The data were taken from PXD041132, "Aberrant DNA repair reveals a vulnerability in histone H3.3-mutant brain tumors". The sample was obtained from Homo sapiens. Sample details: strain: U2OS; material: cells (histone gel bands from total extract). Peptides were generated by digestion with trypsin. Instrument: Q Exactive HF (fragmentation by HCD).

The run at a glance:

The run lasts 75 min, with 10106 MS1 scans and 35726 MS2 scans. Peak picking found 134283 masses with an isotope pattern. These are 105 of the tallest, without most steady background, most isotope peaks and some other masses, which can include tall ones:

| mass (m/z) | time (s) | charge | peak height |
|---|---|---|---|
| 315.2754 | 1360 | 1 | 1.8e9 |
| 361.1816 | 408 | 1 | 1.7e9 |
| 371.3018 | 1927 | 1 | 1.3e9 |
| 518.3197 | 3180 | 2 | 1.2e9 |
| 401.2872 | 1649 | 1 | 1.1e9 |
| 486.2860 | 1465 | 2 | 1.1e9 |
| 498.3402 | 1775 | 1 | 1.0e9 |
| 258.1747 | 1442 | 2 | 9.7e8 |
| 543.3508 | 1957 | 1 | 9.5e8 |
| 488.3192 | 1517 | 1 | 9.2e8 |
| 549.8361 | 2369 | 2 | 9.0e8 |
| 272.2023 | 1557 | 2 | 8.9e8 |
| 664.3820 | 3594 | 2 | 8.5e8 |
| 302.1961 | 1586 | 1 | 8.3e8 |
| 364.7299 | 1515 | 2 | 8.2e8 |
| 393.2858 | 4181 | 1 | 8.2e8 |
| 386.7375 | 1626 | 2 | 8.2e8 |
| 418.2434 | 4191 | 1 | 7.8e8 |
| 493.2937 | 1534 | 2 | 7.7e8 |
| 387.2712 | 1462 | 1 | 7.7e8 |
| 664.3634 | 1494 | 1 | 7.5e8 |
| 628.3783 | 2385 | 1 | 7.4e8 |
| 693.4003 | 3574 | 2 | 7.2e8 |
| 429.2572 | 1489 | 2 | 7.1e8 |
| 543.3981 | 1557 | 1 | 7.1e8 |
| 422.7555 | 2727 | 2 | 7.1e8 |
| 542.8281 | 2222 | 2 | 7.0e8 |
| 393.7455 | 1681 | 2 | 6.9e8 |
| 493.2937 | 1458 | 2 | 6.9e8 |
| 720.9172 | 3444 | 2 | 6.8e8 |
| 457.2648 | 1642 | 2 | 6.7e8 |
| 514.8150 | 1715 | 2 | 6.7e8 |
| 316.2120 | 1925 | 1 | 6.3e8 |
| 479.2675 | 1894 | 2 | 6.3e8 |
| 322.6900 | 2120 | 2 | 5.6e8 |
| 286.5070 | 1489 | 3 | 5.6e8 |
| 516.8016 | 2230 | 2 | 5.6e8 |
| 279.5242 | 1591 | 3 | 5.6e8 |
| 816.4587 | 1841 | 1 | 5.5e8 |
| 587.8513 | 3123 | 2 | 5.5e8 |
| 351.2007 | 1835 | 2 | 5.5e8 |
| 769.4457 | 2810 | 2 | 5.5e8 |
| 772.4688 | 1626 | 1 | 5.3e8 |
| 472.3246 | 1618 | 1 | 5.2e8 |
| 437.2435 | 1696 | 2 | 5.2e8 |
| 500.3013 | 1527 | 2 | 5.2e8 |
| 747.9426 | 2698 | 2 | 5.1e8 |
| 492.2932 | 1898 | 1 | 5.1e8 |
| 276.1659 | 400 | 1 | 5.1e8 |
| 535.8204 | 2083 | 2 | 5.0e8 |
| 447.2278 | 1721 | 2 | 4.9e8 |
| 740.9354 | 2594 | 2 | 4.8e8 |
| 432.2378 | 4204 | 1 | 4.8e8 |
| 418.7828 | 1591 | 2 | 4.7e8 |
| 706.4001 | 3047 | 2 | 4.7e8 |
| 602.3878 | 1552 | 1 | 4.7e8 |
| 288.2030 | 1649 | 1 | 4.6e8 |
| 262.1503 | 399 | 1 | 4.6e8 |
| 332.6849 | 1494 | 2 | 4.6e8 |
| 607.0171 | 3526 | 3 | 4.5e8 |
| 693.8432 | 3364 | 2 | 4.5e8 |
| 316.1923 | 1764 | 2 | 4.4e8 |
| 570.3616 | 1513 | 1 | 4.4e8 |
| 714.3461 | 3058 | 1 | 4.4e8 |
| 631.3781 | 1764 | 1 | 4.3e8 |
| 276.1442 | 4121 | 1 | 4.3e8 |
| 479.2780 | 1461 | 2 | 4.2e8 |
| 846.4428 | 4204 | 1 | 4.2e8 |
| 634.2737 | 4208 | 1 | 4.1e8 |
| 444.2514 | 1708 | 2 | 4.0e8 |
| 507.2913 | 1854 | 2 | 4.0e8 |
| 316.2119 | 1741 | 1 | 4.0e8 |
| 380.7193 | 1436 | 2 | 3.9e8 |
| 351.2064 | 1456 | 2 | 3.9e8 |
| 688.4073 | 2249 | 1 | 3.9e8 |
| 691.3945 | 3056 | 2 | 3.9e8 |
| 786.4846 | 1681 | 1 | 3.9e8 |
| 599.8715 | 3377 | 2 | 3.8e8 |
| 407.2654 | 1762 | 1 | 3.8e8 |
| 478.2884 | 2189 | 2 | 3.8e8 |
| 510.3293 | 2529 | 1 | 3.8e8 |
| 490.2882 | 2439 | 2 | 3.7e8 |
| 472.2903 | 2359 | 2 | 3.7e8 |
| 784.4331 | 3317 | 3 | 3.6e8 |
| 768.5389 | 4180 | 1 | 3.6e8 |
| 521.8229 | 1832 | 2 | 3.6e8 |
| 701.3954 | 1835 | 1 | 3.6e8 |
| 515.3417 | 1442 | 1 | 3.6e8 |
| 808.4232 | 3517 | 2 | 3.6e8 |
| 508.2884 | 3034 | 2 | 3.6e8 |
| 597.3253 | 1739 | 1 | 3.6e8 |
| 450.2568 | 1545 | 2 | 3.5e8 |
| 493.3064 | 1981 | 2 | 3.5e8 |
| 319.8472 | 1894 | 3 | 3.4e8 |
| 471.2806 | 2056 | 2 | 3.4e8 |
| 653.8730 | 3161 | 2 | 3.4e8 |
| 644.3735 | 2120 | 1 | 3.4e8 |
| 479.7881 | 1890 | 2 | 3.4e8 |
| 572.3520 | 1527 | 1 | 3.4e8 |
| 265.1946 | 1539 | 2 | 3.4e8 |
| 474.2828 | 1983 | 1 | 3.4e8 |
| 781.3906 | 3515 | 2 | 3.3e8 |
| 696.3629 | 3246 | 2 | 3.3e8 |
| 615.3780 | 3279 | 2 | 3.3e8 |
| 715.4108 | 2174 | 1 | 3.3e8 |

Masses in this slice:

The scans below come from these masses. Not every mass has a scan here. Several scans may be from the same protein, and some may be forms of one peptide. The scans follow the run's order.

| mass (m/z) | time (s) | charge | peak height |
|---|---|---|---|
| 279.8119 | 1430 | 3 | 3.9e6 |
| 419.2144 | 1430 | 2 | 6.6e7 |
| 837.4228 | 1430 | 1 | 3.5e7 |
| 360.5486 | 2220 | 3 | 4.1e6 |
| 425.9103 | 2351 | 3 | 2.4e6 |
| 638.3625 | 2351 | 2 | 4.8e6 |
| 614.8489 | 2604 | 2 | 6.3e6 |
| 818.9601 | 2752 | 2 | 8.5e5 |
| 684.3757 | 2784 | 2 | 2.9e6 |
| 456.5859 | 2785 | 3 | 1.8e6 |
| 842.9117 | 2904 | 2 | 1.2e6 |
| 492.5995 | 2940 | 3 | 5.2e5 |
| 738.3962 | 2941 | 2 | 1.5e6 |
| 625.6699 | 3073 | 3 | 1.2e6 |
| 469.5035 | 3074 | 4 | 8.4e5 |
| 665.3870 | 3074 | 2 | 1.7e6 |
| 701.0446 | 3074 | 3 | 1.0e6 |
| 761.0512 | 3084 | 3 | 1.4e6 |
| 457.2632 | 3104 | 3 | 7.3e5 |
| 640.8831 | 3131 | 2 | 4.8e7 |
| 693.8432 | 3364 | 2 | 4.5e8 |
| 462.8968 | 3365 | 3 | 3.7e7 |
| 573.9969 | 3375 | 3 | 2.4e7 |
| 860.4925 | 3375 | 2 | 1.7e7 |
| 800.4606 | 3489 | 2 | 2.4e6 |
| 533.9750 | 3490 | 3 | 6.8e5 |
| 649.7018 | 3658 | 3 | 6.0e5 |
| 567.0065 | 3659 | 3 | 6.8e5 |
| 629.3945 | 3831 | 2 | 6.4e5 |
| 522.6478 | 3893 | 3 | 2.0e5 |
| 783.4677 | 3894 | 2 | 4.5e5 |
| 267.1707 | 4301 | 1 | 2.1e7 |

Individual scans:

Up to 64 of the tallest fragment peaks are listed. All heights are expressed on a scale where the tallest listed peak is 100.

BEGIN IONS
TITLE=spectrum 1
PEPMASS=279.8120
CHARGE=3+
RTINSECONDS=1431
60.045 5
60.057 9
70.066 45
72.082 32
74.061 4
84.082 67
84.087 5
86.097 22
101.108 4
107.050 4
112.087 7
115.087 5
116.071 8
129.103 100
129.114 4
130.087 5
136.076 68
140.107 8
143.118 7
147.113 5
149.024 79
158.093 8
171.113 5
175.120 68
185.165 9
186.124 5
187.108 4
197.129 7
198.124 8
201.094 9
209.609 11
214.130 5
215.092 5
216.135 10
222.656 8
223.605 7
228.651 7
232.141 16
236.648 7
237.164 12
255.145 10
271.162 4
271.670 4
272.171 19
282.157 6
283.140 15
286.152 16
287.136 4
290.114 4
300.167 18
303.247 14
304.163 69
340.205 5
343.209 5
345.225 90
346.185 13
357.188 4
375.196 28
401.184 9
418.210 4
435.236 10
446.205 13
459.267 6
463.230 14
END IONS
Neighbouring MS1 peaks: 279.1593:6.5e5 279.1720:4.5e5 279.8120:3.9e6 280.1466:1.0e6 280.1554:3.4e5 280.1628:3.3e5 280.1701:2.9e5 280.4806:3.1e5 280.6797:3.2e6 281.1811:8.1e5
Identified fragments:
* 175.120 = y1
* 304.163 = y2
* 375.196 = y3
* 186.124 = b2
* 300.167 = b3
* 463.230 = b4
* 158.093 = y1-NH3
* 286.152 = y2-H2O
* 287.136 = y2-NH3
* 357.188 = y3-H2O
* 282.157 = b3-H2O
* 283.140 = b3-NH3
* 446.205 = b4-NH3
* 223.605 = b4-NH3^2
* 101.108 = a1
* 272.171 = a3
* 435.236 = a4
* 84.082 = K-NH3 immonium
* 112.087 = R-NH3 immonium
* 129.114 = R immonium
* 136.076 = Y immonium
Best candidate: KGNYAER
Match probability: 95%
Source protein: Histone H2A type 2-A (H2AC18, Q6FI13) (or a close relative)

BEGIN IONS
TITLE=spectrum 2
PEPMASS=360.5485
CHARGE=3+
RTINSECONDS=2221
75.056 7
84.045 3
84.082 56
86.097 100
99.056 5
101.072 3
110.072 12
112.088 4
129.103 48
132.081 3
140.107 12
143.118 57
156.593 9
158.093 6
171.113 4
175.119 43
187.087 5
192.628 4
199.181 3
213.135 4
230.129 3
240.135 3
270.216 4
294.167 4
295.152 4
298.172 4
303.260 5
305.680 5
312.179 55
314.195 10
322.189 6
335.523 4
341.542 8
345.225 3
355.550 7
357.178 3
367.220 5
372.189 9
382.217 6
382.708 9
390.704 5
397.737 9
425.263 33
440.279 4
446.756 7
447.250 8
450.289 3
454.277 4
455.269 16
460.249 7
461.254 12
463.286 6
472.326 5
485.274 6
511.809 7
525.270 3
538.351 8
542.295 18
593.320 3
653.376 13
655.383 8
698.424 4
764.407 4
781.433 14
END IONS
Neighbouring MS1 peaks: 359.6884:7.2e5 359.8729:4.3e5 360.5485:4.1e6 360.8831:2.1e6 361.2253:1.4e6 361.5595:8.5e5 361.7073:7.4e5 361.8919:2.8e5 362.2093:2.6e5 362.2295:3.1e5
Identified fragments:
* 175.119 = y1
* 312.179 = y2
* 156.593 = y2^2
* 425.263 = y3
* 213.135 = y3^2
* 538.351 = y4
* 653.376 = y5
* 781.433 = y6
* 455.269 = y7^2
* 511.809 = y8^2
* 341.542 = y8^3
* 171.113 = b2
* 542.295 = b5
* 655.383 = b6
* 158.093 = y1-NH3
* 294.167 = y2-H2O
* 295.152 = y2-NH3
* 764.407 = y6-NH3
* 382.217 = y6-H2O^2
* 382.708 = y6-NH3^2
* 446.756 = y7-NH3^2
* 525.270 = b5-NH3
* 143.118 = a2
* 357.178 = int. QDL
* 372.189 = int. KQD
* 485.274 = int. IKQD
* 84.045 = Q-NH3 immonium
* 84.082 = K-NH3 immonium
* 86.097 = L/I immonium
* 101.072 = Q immonium
* 110.072 = H immonium
* 112.088 = R-NH3 immonium
Best candidate: GIKQDLIHR
Match probability: 99%
Source protein: SAP domain-containing ribonucleoprotein (SARNP, P82979)

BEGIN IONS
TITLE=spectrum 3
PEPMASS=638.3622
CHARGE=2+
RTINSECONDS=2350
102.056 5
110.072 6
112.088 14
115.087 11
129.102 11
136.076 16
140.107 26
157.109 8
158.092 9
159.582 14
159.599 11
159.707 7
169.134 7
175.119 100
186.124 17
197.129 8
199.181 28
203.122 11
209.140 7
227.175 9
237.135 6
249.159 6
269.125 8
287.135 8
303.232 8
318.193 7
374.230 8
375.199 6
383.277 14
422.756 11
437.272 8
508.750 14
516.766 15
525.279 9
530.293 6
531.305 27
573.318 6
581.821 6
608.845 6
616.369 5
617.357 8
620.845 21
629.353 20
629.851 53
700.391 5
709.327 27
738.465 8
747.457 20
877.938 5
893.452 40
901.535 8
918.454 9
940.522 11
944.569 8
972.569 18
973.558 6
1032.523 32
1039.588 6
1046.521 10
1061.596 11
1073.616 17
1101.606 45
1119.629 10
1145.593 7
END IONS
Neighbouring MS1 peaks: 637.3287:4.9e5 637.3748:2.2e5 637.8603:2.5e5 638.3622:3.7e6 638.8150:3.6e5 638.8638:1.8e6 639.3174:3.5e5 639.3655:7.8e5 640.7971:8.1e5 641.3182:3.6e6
Relative to scan 1, this peptide measures about 438.30 Da heavier. The peaks in common include scan 1's y1 and y3. Shifted by that mass: scan 1's b3 to 738.465 (b6 here), b4 to 901.535 (b7 here).
Identified fragments:
* 175.119 = y1
* 375.199 = y3
* 709.327 = y6
* 893.452 = y7
* 525.279 = y8^2
* 581.821 = y9^2
* 227.175 = b2
* 383.277 = b3
* 738.465 = b6
* 901.535 = b7
* 972.569 = b8
* 1101.606 = b9
* 157.109 = y1-H2O
* 158.092 = y1-NH3
* 287.135 = y2-NH3
* 1032.523 = y8-NH3
* 516.766 = y8-NH3^2
* 199.181 = a2
* 944.569 = a8
* 1073.616 = a9
* 629.353 = parent-H2O^2
* 629.851 = parent-NH3^2
* 102.056 = E immonium
* 112.088 = R-NH3 immonium
* 136.076 = Y immonium
Best candidate: LLRK[Propionyl]GNYAER
Match probability: 90%
Source protein: Histone H2A type 2-A (H2AC18, Q6FI13) (or a close relative)

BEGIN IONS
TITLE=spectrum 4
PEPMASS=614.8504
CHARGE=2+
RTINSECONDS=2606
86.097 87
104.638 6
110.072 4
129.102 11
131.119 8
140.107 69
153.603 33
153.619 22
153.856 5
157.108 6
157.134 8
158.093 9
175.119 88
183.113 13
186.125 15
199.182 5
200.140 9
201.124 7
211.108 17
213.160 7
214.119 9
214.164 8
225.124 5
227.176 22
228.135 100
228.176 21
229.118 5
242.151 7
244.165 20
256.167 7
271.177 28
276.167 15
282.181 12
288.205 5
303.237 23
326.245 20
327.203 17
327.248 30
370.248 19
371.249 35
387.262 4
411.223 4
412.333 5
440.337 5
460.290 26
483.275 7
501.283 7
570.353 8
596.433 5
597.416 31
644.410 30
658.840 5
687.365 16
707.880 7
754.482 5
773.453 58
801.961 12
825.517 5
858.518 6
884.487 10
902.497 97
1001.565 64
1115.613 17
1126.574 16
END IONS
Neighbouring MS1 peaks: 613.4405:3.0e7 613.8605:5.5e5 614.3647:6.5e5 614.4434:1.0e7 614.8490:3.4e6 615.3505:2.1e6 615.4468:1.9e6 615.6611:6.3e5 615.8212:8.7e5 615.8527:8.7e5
Identified fragments:
* 175.119 = y1
* 276.167 = y2
* 460.290 = y3
* 644.410 = y4
* 773.453 = y5
* 902.497 = y6
* 1001.565 = y7
* 501.283 = y7^2
* 1115.613 = y8
* 228.135 = b2
* 327.203 = b3
* 157.108 = y1-H2O
* 158.093 = y1-NH3
* 884.487 = y6-H2O
* 211.108 = b2-NH3
* 200.140 = a2
* 186.125 = int. NV-CO
* 201.124 = int. VE-CO
* 214.119 = int. NV
* 229.118 = int. VE
* 86.097 = L/I immonium
Best candidate: LNVEEK[Propionyl]K[Propionyl]TR
Match probability: 90%
Source protein: Ras GTPase-activating protein-binding protein 2 (G3BP2, Q9UN86) (or a close relative)

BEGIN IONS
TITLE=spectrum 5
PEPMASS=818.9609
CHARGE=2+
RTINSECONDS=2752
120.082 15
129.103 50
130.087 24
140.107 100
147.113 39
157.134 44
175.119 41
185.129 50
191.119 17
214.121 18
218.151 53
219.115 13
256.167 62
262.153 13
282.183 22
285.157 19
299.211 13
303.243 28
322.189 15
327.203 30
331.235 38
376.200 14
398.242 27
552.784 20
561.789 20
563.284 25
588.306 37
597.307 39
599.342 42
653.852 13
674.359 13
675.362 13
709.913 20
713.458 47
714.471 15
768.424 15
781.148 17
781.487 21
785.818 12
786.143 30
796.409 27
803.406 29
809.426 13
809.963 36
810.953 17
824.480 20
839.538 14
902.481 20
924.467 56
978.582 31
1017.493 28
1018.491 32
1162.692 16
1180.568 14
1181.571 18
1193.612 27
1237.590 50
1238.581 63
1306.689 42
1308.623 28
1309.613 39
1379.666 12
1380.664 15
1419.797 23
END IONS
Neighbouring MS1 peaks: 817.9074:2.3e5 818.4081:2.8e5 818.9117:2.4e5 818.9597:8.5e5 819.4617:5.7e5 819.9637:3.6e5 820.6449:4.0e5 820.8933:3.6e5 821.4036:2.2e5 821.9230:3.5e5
Identified fragments:
* 147.113 = y1
* 218.151 = y2
* 331.235 = y3
* 713.458 = y7
* 978.582 = y9
* 1162.692 = y10
* 709.913 = y13^2
* 219.115 = b2
* 796.409 = b7
* 924.467 = b8
* 561.789 = b10^2
* 1193.612 = b11
* 597.307 = b11^2
* 1306.689 = b12
* 653.852 = b12^2
* 1419.797 = b13
* 129.103 = y1-H2O
* 130.087 = y1-NH3
* 824.480 = y8-NH3
* 552.784 = b10-H2O^2
* 588.306 = b11-H2O^2
* 191.119 = a2
* 809.963 = parent-H2O^2
* 120.082 = F immonium
Best candidate: AFGQAK[Propionyl]HQPTAIIAK
Match probability: 70%
Lower-ranked matches: something unlisted - 30%
Source protein: Transketolase (TKT, P29401), if the peptide is right

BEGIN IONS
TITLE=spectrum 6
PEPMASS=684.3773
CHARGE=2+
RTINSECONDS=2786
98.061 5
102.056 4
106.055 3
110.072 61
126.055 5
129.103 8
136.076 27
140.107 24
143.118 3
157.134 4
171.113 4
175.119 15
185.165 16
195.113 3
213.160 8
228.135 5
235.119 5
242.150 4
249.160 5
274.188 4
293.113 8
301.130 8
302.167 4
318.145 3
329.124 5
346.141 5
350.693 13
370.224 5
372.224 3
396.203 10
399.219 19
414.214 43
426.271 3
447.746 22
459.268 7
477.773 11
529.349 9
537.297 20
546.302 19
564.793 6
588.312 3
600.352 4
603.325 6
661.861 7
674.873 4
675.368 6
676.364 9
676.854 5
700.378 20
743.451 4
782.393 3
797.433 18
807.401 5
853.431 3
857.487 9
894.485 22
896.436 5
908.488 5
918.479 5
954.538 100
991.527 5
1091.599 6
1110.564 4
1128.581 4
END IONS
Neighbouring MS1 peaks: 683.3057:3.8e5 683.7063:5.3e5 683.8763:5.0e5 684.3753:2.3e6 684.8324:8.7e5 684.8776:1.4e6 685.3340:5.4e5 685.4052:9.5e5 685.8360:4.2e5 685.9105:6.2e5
Identified fragments:
* 175.119 = y1
* 529.349 = y4
* 372.224 = y6^2
* 857.487 = y7
* 954.538 = y8
* 477.773 = y8^2
* 1091.599 = y9
* 546.302 = y9^2
* 414.214 = b3
* 537.297 = y9-H2O^2
* 396.203 = b3-H2O
* 588.312 = b10-H2O^2
* 249.160 = a2
* 675.368 = parent-H2O^2
* 143.118 = int. LG-CO
* 171.113 = int. LG
* 235.119 = int. HP
* 301.130 = int. YH
* 110.072 = H immonium
* 136.076 = Y immonium
Best candidate: IYHPNVDK[Propionyl]LGR
Match probability: 85%
Lower-ranked matches: something unlisted - 15%
Source protein: Ubiquitin-conjugating enzyme E2 N (UBE2N, P61088)

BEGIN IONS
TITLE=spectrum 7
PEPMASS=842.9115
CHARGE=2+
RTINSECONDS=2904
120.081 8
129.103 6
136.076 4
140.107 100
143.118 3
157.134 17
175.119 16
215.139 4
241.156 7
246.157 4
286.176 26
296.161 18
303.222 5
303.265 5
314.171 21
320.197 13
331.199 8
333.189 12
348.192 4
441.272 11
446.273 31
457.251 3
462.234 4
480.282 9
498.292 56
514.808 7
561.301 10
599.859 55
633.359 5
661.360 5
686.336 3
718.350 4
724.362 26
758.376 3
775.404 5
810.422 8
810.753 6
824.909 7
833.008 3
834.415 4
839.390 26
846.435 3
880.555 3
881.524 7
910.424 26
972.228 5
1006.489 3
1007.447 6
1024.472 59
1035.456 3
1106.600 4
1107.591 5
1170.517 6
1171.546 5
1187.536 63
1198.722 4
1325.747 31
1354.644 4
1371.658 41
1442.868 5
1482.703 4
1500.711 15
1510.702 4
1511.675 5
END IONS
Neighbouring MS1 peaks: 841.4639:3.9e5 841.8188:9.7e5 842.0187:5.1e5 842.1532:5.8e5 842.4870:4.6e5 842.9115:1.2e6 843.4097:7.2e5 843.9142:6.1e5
Identified fragments:
* 175.119 = y1
* 246.157 = y2
* 333.189 = y3
* 446.273 = y4
* 561.301 = y5
* 724.362 = y6
* 839.390 = y7
* 910.424 = y8
* 1024.472 = y9
* 1187.536 = y10
* 1371.658 = y11
* 686.336 = y11^2
* 1500.711 = y12
* 314.171 = b2
* 498.292 = b3
* 661.360 = b4
* 775.404 = b5
* 846.435 = b6
* 1510.702 = b12
* 1007.447 = y9-NH3
* 1170.517 = y10-NH3
* 1354.644 = y11-NH3
* 1482.703 = y12-H2O
* 296.161 = b2-H2O
* 480.282 = b3-H2O
* 758.376 = b5-NH3
* 157.134 = a1
* 286.176 = a2
* 633.359 = a4
* 320.197 = int. K[Propionyl]Y-CO
* 348.192 = int. K[Propionyl]Y
* 462.234 = int. K[Propionyl]YN
* 136.076 = Y immonium
Best candidate: K[Propionyl]EK[Propionyl]YNADYDLSAR
Match probability: 90%
Source protein: Metaxin-1 (MTX1, Q13505)

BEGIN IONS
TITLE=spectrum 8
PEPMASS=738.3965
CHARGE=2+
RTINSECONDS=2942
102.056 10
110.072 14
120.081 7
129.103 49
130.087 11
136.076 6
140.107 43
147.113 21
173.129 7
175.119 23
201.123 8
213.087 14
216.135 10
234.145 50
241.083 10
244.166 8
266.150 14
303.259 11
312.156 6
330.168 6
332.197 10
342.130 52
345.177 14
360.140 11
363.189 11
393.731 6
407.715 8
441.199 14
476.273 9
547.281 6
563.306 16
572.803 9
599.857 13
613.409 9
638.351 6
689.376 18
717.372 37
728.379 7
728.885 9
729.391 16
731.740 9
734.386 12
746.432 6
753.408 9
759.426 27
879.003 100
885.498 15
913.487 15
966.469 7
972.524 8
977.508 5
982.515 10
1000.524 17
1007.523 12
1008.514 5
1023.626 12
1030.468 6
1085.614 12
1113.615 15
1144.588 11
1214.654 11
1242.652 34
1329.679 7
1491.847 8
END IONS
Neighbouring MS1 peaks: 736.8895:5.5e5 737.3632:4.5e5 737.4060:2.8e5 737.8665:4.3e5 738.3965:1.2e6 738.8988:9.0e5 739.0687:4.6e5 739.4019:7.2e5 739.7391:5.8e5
Identified fragments:
* 147.113 = y1
* 234.145 = y2
* 363.189 = y3
* 476.273 = y4
* 563.306 = y5
* 759.426 = y7
* 717.372 = b6
* 407.715 = b7^2
* 913.487 = b8
* 1000.524 = b9
* 1113.615 = b10
* 1242.652 = b11
* 1329.679 = b12
* 129.103 = y1-H2O
* 130.087 = y1-NH3
* 216.135 = y2-H2O
* 345.177 = y3-H2O
* 982.515 = b9-H2O
* 689.376 = a6
* 885.498 = a8
* 972.524 = a9
* 1085.614 = a10
* 1214.654 = a11
* 729.391 = parent-H2O^2
* 312.156 = int. SLE-H2O
* 330.168 = int. SLE
* 102.056 = E immonium
* 120.081 = F immonium
Best candidate: AERFNVPVSLESK
Match probability: 99%
Source protein: SAP domain-containing ribonucleoprotein (SARNP, P82979)

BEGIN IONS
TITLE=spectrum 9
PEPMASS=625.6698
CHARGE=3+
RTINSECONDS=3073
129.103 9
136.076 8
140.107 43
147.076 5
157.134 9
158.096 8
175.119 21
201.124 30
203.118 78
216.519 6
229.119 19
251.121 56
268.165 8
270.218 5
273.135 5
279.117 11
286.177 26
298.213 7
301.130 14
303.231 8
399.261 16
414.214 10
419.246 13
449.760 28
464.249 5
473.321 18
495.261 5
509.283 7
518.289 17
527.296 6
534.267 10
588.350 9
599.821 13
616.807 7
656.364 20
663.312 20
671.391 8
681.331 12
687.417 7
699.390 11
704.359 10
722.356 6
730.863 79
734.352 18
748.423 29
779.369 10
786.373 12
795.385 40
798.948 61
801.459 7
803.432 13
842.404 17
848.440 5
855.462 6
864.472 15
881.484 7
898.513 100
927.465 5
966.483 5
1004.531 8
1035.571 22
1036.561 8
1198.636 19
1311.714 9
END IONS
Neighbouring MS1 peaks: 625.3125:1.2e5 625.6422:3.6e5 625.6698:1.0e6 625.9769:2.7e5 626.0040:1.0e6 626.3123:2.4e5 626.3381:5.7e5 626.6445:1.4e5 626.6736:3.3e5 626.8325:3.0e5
Identified fragments:
* 175.119 = y1
* 473.321 = y4
* 588.350 = y5
* 687.417 = y6
* 801.459 = y7
* 898.513 = y8
* 449.760 = y8^2
* 1035.571 = y9
* 518.289 = y9^2
* 1198.636 = y10
* 599.821 = y10^2
* 1311.714 = y11
* 656.364 = y11^2
* 748.423 = y12^2
* 798.948 = y13^2
* 864.472 = y14^2
* 279.117 = b2
* 881.484 = y8-NH3
* 509.283 = y9-H2O^2
* 855.462 = y14-H2O^2
* 251.121 = a2
* 268.165 = int. TK[Propionyl]-H2O
* 270.218 = int. K[Propionyl]I-CO
* 273.135 = int. YH-CO
* 286.177 = int. TK[Propionyl]
* 298.213 = int. K[Propionyl]I
* 301.130 = int. YH
* 399.261 = int. TK[Propionyl]I
* 414.214 = int. IYH
* 136.076 = Y immonium
Best candidate: FMTK[Propionyl]IYHPNVDKLGR
Match probability: 90%
Source protein: Ubiquitin-conjugating enzyme E2 N (UBE2N, P61088)

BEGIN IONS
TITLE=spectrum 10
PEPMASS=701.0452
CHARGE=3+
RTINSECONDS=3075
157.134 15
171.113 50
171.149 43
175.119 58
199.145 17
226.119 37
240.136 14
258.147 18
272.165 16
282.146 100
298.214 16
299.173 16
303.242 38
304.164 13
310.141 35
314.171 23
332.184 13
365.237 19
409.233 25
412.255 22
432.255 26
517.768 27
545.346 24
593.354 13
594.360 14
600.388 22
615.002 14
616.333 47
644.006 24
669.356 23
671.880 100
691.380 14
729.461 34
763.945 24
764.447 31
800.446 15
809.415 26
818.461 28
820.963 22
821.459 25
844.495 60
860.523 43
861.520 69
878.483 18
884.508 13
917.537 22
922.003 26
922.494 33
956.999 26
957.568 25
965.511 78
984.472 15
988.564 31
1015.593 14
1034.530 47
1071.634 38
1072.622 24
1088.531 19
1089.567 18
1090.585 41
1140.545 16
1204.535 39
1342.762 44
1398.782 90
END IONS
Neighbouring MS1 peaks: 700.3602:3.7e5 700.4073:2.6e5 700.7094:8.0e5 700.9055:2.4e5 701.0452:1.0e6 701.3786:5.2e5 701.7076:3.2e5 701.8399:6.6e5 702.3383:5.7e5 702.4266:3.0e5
Identified fragments:
* 175.119 = y1
* 304.164 = y2
* 432.255 = y3
* 545.346 = y4
* 729.461 = y5
* 365.237 = y5^2
* 844.495 = y6
* 957.568 = y7
* 1071.634 = y8
* 1398.782 = y11
* 763.945 = y12^2
* 820.963 = y13^2
* 878.483 = y14^2
* 922.003 = y15^2
* 615.002 = y15^3
* 965.511 = y16^2
* 644.006 = y16^3
* 171.113 = b2
* 258.147 = b3
* 691.380 = y11-NH3^2
* 956.999 = y16-NH3^2
* 240.136 = b3-H2O
* 764.447 = y12^2 isotope
* 821.459 = y13^2 isotope
Best candidate: GLSSDNKPMVNLDK[Propionyl]LKER with an M+1 precursor
Match probability: 90%
Source protein: SAP domain-containing ribonucleoprotein (SARNP, P82979)

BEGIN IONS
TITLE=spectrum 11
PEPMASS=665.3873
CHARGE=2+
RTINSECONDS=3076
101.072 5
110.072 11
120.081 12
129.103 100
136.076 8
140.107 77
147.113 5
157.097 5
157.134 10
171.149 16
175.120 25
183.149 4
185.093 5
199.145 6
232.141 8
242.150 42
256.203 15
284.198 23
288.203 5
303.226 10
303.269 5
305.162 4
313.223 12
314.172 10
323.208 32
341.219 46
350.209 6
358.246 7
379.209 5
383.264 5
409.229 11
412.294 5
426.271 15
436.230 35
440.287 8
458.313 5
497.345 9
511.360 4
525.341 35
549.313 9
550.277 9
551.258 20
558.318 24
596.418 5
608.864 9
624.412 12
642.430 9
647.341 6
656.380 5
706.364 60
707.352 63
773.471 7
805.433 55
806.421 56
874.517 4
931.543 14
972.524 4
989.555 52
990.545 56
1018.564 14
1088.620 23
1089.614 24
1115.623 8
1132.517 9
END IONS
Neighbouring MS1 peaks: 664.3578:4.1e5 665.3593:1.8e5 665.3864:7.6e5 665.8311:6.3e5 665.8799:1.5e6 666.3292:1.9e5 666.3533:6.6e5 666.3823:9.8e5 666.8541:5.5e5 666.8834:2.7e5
Identified fragments:
* 175.120 = y1
* 232.141 = y2
* 379.209 = y3
* 436.230 = y4
* 550.277 = y5
* 706.364 = y7
* 805.433 = y8
* 989.555 = y9
* 1088.620 = y10
* 242.150 = b2
* 341.219 = b3
* 525.341 = b4
* 624.412 = b5
* 972.524 = y9-NH3
* 323.208 = b3-H2O
* 313.223 = a3
* 497.345 = a4
* 596.418 = a5
* 656.380 = parent-H2O^2
* 383.264 = int. VK[Propionyl]V
* 440.287 = int. VK[Propionyl]VG
* 120.081 = F immonium
* 1089.614 = y10 isotope
Best candidate: GK[Propionyl]VK[Propionyl]VGVNGFGR
Match probability: 70%
Lower-ranked matches: something unlisted - 30%
Source protein: Glyceraldehyde-3-phosphate dehydrogenase (GAPDH, P04406), if the peptide is right

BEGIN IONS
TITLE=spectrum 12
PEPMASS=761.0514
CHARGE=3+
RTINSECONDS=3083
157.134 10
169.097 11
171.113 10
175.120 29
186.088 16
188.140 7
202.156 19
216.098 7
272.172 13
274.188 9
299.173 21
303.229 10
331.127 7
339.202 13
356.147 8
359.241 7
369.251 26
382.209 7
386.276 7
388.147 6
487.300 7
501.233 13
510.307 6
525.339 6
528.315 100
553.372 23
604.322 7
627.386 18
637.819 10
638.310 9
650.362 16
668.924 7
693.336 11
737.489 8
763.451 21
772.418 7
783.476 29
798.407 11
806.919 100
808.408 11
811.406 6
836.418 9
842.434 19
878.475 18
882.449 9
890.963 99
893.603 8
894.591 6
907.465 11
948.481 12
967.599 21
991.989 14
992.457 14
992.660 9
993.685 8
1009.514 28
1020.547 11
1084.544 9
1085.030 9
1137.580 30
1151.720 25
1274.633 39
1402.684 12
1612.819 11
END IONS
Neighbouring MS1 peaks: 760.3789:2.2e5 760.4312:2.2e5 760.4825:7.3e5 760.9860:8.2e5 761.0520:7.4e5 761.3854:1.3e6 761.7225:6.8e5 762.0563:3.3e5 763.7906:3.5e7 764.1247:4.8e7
Identified fragments:
* 175.120 = y1
* 359.241 = y2
* 487.300 = y3
* 650.362 = y4
* 763.451 = y5
* 878.475 = y6
* 1009.514 = y7
* 1137.580 = y8
* 1274.633 = y9
* 637.819 = y9^2
* 1402.684 = y10
* 1612.819 = y12
* 806.919 = y12^2
* 842.434 = y13^2
* 890.963 = y14^2
* 948.481 = y15^2
* 991.989 = y16^2
* 1084.544 = y18^2
* 171.113 = b2
* 299.173 = b3
* 501.233 = b5
* 798.407 = y12-NH3^2
* 882.449 = y14-NH3^2
* 693.336 = b13-H2O^2
* 169.097 = int. PA
* 186.088 = int. GQ
* 216.098 = int. QS
* 331.127 = int. QSD
* 339.202 = int. PLQ
* 388.147 = int. GQSD
* 604.322 = int. PLQHQ
Best candidate: LGQSDPAPLQHQMDIYQK[Propionyl]R
Match probability: 90%
Source protein: Transketolase (TKT, P29401)

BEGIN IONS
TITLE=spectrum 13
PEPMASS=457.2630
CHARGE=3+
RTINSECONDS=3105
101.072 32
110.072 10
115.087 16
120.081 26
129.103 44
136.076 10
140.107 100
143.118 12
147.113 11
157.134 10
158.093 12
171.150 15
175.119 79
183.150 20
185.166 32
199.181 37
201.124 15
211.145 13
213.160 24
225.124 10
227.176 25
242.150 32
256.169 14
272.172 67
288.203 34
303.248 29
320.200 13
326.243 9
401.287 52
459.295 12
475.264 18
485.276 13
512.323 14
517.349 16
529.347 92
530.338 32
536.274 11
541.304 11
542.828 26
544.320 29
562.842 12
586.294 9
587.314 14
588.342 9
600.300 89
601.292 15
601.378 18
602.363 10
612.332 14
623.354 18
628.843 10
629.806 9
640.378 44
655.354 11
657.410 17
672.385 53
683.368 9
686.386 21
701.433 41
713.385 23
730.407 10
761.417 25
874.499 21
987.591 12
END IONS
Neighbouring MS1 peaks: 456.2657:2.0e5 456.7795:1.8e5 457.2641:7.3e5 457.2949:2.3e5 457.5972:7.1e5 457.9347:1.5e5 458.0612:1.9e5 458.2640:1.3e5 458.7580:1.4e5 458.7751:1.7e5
Identified fragments: -
Best candidate: unknown

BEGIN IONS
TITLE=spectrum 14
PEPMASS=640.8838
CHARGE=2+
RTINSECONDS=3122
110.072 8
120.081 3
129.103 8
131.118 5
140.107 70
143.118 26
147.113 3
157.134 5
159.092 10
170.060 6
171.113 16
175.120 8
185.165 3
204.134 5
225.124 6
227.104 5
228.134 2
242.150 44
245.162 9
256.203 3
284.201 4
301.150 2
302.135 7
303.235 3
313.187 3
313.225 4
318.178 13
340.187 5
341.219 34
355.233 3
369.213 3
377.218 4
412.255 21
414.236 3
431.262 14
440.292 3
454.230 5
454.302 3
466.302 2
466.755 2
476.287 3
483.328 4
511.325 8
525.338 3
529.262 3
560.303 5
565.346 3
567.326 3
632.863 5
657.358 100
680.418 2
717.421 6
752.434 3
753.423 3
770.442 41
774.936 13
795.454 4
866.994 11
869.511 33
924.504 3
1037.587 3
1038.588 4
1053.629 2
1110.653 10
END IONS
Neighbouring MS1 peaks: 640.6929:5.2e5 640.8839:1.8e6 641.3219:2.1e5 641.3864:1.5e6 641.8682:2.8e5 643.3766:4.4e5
Identified fragments:
* 147.113 = y1
* 204.134 = y2
* 318.178 = y3
* 431.262 = y4
* 560.303 = y5
* 657.358 = y6
* 770.442 = y7
* 869.511 = y8
* 1053.629 = y9
* 1110.653 = y10
* 171.113 = b2
* 228.134 = b3
* 412.255 = b4
* 511.325 = b5
* 129.103 = y1-H2O
* 301.150 = y3-NH3
* 414.236 = y4-NH3
* 752.434 = y7-H2O
* 143.118 = a2
* 483.328 = a5
* 227.104 = int. PE
* 242.150 = int. GK[Propionyl]
* 340.187 = int. IPE
* 341.219 = int. VGK[Propionyl]
* 454.230 = int. PELN
* 454.302 = int. GK[Propionyl]VI
Best candidate: AVGK[Propionyl]VIPELNGK
Match probability: 90%
Source protein: Glyceraldehyde-3-phosphate dehydrogenase (GAPDH, P04406)

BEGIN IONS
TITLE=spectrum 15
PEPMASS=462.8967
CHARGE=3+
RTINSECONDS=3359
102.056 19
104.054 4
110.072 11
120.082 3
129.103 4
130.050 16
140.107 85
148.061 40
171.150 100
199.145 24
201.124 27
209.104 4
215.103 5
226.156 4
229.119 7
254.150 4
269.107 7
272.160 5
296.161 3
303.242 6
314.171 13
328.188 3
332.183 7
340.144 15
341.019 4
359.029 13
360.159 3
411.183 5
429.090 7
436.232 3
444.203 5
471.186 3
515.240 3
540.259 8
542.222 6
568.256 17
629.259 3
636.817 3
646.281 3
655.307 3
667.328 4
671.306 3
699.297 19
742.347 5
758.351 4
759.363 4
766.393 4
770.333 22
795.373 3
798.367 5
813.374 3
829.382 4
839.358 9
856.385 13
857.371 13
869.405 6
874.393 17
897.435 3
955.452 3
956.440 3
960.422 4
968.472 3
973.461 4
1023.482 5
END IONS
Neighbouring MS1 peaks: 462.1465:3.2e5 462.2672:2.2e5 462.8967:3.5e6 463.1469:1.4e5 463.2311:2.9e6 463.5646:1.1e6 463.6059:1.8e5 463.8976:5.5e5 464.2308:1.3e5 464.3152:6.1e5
Identified fragments:
* 148.061 = y1
* 332.183 = y2
* 758.351 = y6
* 829.382 = y7
* 960.422 = y8
* 199.145 = b2
* 314.171 = b3
* 766.393 = b7
* 897.435 = b8
* 968.472 = b9
* 130.050 = y1-H2O
* 296.161 = b3-H2O
* 171.150 = a2
* 328.188 = int. VDL
* 340.144 = int. MAH
* 360.159 = int. DLM
* 411.183 = int. AHMA
* 471.186 = int. MAHM
* 102.056 = E immonium
* 104.054 = M immonium
* 110.072 = H immonium
Best candidate: VVDLMAHMASK[Propionyl]E
Match probability: 90%
Source protein: Glyceraldehyde-3-phosphate dehydrogenase (GAPDH, P04406)

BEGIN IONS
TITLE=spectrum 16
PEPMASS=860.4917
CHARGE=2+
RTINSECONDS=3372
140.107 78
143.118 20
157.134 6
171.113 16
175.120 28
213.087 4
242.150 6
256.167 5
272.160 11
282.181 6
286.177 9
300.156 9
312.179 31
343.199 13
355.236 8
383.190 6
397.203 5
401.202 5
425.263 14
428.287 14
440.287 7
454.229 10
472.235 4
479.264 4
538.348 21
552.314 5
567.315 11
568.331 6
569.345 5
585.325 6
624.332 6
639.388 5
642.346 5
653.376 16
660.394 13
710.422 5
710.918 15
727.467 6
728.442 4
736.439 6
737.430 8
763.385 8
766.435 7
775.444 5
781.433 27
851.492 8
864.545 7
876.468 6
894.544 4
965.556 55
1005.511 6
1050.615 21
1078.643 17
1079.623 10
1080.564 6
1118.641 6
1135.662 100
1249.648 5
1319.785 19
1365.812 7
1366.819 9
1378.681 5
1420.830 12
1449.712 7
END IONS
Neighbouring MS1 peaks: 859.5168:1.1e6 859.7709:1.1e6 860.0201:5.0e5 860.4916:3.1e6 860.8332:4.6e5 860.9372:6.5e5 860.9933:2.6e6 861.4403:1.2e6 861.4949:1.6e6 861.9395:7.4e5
Against scan 2, this peptide measures about 640.35 Da heavier. Recurring here: that scan's b2, y1, y2, y3, y4, y5 and y6. Shifted by that mass, divided by the ion's charge: that scan's y7^2 to 775.444 (y12^2 here).
Identified fragments:
* 175.120 = y1
* 312.179 = y2
* 425.263 = y3
* 538.348 = y4
* 653.376 = y5
* 781.433 = y6
* 965.556 = y7
* 1078.643 = y8
* 1135.662 = y9
* 568.331 = y9^2
* 1319.785 = y10
* 660.394 = y10^2
* 1420.830 = y11
* 710.918 = y11^2
* 775.444 = y12^2
* 171.113 = b2
* 300.156 = b3
* 401.202 = b4
* 585.325 = b5
* 642.346 = b6
* 1118.641 = y9-NH3
* 766.435 = y12-H2O^2
* 383.190 = b4-H2O
* 567.315 = b5-H2O
* 624.332 = b6-H2O
* 143.118 = a2
* 272.160 = a3
* 851.492 = parent-H2O^2
* 242.150 = int. K[Propionyl]G
* 286.177 = int. TK[Propionyl]
* 343.199 = int. TK[Propionyl]G
* 355.236 = int. K[Propionyl]GI
* 479.264 = int. DLIH
Best candidate: GLETK[Propionyl]GIK[Propionyl]QDLIHR
Match probability: 90%
Source protein: SAP domain-containing ribonucleoprotein (SARNP, P82979)

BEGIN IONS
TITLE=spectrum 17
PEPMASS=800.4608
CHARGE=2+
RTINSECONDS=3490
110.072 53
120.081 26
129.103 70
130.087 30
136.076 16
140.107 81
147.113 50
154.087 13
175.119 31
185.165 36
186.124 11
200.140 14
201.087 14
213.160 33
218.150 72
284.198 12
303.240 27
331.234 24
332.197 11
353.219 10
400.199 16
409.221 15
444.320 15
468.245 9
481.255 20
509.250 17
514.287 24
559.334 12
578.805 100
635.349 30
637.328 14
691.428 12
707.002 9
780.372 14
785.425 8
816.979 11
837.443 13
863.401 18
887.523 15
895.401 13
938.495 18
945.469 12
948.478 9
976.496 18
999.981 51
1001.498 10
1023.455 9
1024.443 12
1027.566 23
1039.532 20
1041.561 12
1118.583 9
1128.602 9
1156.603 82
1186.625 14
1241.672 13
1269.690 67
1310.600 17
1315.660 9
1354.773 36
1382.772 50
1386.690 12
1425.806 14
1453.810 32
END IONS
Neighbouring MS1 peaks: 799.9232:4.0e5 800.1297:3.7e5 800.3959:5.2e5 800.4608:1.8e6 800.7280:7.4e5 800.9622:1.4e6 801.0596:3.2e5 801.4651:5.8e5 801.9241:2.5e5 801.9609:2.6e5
Identified fragments:
* 147.113 = y1
* 218.150 = y2
* 331.234 = y3
* 444.320 = y4
* 332.197 = b2
* 559.334 = b4
* 785.425 = b6
* 1027.566 = b8
* 514.287 = b8^2
* 1156.603 = b9
* 578.805 = b9^2
* 1269.690 = b10
* 635.349 = b10^2
* 1382.772 = b11
* 1453.810 = b12
* 129.103 = y1-H2O
* 130.087 = y1-NH3
* 200.140 = y2-H2O
* 1128.602 = a9
* 1354.773 = a11
* 1425.806 = a12
* 120.081 = F immonium
Best candidate: FK[Propionyl]ARPELEELLAK
Match probability: 90%
Source protein: Large ribosomal subunit protein mL48 (MRPL48, Q96GC5)

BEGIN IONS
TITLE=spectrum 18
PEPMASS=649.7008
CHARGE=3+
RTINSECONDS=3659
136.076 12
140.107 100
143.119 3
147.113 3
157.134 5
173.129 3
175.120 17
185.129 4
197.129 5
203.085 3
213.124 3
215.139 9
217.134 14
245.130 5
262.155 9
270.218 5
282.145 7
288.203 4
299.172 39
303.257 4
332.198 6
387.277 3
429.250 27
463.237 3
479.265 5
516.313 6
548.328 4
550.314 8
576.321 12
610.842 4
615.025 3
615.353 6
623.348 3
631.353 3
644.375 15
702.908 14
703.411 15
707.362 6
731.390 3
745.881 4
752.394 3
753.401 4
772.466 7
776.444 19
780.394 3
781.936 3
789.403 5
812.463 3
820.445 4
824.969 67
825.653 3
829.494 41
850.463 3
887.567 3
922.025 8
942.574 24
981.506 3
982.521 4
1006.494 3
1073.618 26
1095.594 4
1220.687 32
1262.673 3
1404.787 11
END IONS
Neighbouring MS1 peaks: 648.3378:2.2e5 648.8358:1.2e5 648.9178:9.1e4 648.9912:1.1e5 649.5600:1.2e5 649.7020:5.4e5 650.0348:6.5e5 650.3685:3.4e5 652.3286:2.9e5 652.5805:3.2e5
Identified fragments:
* 175.120 = y1
* 288.203 = y2
* 387.277 = y3
* 516.313 = y4
* 644.375 = y5
* 772.466 = y6
* 829.494 = y7
* 942.574 = y8
* 1073.618 = y9
* 1220.687 = y10
* 610.842 = y10^2
* 702.908 = y11^2
* 776.444 = y12^2
* 824.969 = y13^2
* 550.314 = y13^3
* 299.172 = b2
* 812.463 = y7-NH3
* 282.145 = b2-NH3
* 217.134 = int. PF-CO
* 245.130 = int. PF
* 332.198 = int. FK[Propionyl]
* 429.250 = int. K[Propionyl]PF
* 463.237 = int. K[Propionyl]FM
* 479.265 = int. FK[Propionyl]F
* 576.321 = int. PFK[Propionyl]F
* 707.362 = int. PFK[Propionyl]FM
* 820.445 = int. PFK[Propionyl]FML
* 703.411 = y11^2 isotope
Best candidate: NK[Propionyl]PFK[Propionyl]FMLGKQEVIR
Match probability: 90%
Source protein: Peptidyl-prolyl cis-trans isomerase FKBP1A (FKBP1A, P62942) (or a close relative)

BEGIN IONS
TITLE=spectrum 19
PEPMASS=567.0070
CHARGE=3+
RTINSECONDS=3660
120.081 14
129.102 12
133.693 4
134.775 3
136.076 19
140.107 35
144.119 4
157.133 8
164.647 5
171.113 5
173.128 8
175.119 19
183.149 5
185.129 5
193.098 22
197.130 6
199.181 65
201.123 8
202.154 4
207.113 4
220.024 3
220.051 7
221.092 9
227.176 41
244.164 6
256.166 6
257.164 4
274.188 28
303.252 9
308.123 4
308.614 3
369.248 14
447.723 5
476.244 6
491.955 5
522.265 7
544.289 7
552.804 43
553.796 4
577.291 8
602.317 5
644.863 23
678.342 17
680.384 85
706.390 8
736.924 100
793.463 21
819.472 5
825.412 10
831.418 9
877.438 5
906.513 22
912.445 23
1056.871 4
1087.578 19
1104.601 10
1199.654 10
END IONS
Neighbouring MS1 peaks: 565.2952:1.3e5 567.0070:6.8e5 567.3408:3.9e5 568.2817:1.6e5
Identified fragments:
* 175.119 = y1
* 274.188 = y2
* 1104.601 = y9
* 552.804 = y9^2
* 644.863 = y10^2
* 680.384 = y11^2
* 736.924 = y12^2
* 793.463 = y13^2
* 227.176 = b2
* 257.164 = y2-NH3
* 877.438 = y7-NH3
* 1087.578 = y9-NH3
* 544.289 = y9-NH3^2
* 199.181 = a2
* 157.133 = int. IA-CO
* 185.129 = int. IA
* 256.166 = int. AK[Propionyl]
* 369.248 = int. IAK[Propionyl]
* 120.081 = F immonium
Best candidate: ILIAK[Propionyl]PIMFRGEVR
Match probability: 90%
Source protein: Ras GTPase-activating protein-binding protein 2 (G3BP2, Q9UN86)

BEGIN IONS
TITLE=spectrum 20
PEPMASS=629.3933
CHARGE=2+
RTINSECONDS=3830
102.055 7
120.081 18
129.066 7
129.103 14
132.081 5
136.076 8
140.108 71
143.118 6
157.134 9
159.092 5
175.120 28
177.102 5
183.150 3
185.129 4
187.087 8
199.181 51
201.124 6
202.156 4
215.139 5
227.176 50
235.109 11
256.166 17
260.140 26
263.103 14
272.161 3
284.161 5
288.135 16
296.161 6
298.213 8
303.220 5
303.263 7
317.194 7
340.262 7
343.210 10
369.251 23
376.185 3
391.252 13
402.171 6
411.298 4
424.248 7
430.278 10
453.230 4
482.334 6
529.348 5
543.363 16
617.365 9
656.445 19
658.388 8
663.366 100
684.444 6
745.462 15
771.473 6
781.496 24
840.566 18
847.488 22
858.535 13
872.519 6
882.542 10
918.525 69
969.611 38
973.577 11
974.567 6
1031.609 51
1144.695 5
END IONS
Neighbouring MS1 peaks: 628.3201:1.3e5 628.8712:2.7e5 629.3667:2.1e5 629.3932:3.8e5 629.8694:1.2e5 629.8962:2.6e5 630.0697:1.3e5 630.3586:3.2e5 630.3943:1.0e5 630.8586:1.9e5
Relative to scan 19, the neutral mass is about 441.23 Da lighter. Shared peaks include scan 19's b2 and y1. Moved by the same mass, divided by the ion's charge: that scan's y9 to 663.366 (y5 here), y10^2 to 424.248 (y6^2 here).
Identified fragments:
* 175.120 = y1
* 453.230 = y3
* 663.366 = y5
* 847.488 = y6
* 424.248 = y6^2
* 918.525 = y7
* 1031.609 = y8
* 1144.695 = y9
* 227.176 = b2
* 340.262 = b3
* 411.298 = b4
* 298.213 = b5^2
* 199.181 = a2
* 157.134 = int. IA-CO
* 185.129 = int. IA
* 256.166 = int. AK[Propionyl]
* 369.251 = int. IAK[Propionyl]
* 482.334 = int. LIAK[Propionyl]
* 120.081 = F immonium
Best candidate: ILIAK[Propionyl]PIMFR
Match probability: 90%
Source protein: Ras GTPase-activating protein-binding protein 2 (G3BP2, Q9UN86)

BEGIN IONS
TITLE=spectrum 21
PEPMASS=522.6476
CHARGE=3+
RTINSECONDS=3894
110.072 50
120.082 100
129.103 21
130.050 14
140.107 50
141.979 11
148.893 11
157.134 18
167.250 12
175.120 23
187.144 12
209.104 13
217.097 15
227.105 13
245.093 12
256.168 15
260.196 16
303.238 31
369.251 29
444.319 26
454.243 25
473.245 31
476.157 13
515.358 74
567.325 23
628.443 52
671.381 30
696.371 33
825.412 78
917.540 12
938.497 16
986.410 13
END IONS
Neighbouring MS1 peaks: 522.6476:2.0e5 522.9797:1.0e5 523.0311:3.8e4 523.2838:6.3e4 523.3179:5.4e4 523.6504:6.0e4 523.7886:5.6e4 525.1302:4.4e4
Identified fragments:
* 260.196 = y2
* 444.319 = y3
* 515.358 = y4
* 628.443 = y5
* 454.243 = b4
* 567.325 = b5
* 696.371 = b6
* 825.412 = b7
* 938.497 = b8
* 129.103 = y1-H2O
* 369.251 = int. LAK[Propionyl]
Best candidate: ARPELEELLAK[Propionyl]LK
Match probability: 90%
Source protein: Large ribosomal subunit protein mL48 (MRPL48, Q96GC5)

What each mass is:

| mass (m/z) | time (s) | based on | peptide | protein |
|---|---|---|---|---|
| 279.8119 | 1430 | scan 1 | KGNYAER | H2AC18 (or a close relative) |
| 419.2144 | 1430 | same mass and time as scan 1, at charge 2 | KGNYAER | H2AC18 (or a close relative) |
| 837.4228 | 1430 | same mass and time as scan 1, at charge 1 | KGNYAER | H2AC18 (or a close relative) |
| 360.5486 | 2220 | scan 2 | GIKQDLIHR | SARNP |
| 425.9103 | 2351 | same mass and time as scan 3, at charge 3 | LLRK[Propionyl]GNYAER | H2AC18 (or a close relative) |
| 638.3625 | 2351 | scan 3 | LLRK[Propionyl]GNYAER | H2AC18 (or a close relative) |
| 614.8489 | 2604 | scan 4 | LNVEEK[Propionyl]K[Propionyl]TR | G3BP2 (or a close relative) |
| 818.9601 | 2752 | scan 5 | AFGQAK[Propionyl]HQPTAIIAK (uncertain) | TKT, if the peptide is right |
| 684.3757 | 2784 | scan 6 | IYHPNVDK[Propionyl]LGR | UBE2N |
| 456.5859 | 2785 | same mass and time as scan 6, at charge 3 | IYHPNVDK[Propionyl]LGR | UBE2N |
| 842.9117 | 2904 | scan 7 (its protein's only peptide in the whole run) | K[Propionyl]EK[Propionyl]YNADYDLSAR | MTX1 (rests on one peptide) |
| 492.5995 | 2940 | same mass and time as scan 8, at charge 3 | AERFNVPVSLESK | SARNP |
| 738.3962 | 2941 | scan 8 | AERFNVPVSLESK | SARNP |
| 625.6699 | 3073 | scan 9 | FMTK[Propionyl]IYHPNVDKLGR | UBE2N |
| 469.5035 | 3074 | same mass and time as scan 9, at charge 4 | FMTK[Propionyl]IYHPNVDKLGR | UBE2N |
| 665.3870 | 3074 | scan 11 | GK[Propionyl]VK[Propionyl]VGVNGFGR (uncertain) | GAPDH, if the peptide is right |
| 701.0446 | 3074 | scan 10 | GLSSDNKPMVNLDK[Propionyl]LKER with an M+1 precursor | SARNP |
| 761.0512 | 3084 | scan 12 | LGQSDPAPLQHQMDIYQK[Propionyl]R | TKT |
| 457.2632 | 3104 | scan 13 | unlabelled | - |
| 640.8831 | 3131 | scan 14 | AVGK[Propionyl]VIPELNGK | GAPDH |
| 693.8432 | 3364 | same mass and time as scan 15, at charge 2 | VVDLMAHMASK[Propionyl]E | GAPDH |
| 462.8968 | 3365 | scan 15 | VVDLMAHMASK[Propionyl]E | GAPDH |
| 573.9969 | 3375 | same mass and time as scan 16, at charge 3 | GLETK[Propionyl]GIK[Propionyl]QDLIHR | SARNP |
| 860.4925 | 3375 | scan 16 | GLETK[Propionyl]GIK[Propionyl]QDLIHR | SARNP |
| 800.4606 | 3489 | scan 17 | FK[Propionyl]ARPELEELLAK | MRPL48 |
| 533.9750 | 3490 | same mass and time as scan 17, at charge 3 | FK[Propionyl]ARPELEELLAK | MRPL48 |
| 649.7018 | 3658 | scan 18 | NK[Propionyl]PFK[Propionyl]FMLGKQEVIR | FKBP1A (or a close relative) |
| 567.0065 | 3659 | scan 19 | ILIAK[Propionyl]PIMFRGEVR | G3BP2 |
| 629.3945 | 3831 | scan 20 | ILIAK[Propionyl]PIMFR | G3BP2 |
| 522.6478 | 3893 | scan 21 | ARPELEELLAK[Propionyl]LK | MRPL48 |
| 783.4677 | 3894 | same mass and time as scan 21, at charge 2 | ARPELEELLAK[Propionyl]LK | MRPL48 |
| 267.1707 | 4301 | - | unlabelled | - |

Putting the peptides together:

- Scans 1 and 3: 2 peptides of Histone H2A type 2-A (H2AC18, Q6FI13). These scans cover residues 34-43 of its 130 residues. Each could also come from a close relative.
- Scans 2, 8, 10 and 16: 4 peptides of SAP domain-containing ribonucleoprotein (SARNP, P82979). These scans cover residues 24-37, 107-119 and 136-153 of its 210 residues.
- Scans 4, 19 and 20: 3 peptides of Ras GTPase-activating protein-binding protein 2 (G3BP2, Q9UN86). These scans cover residues 388-410 of its 482 residues. 1 of the peptides could also come from a close relative.
- Scans 6 and 9: 2 peptides of Ubiquitin-conjugating enzyme E2 N (UBE2N, P61088). These scans cover residues 71-85 of its 152 residues.
- Scans 14 and 15: 2 peptides of Glyceraldehyde-3-phosphate dehydrogenase (GAPDH, P04406). These scans cover residues 216-227 and 324-335 of its 335 residues. Scan 11 may belong here too.
- Scans 17 and 21: 2 peptides of Large ribosomal subunit protein mL48 (MRPL48, Q96GC5). These scans cover residues 198-212 of its 212 residues.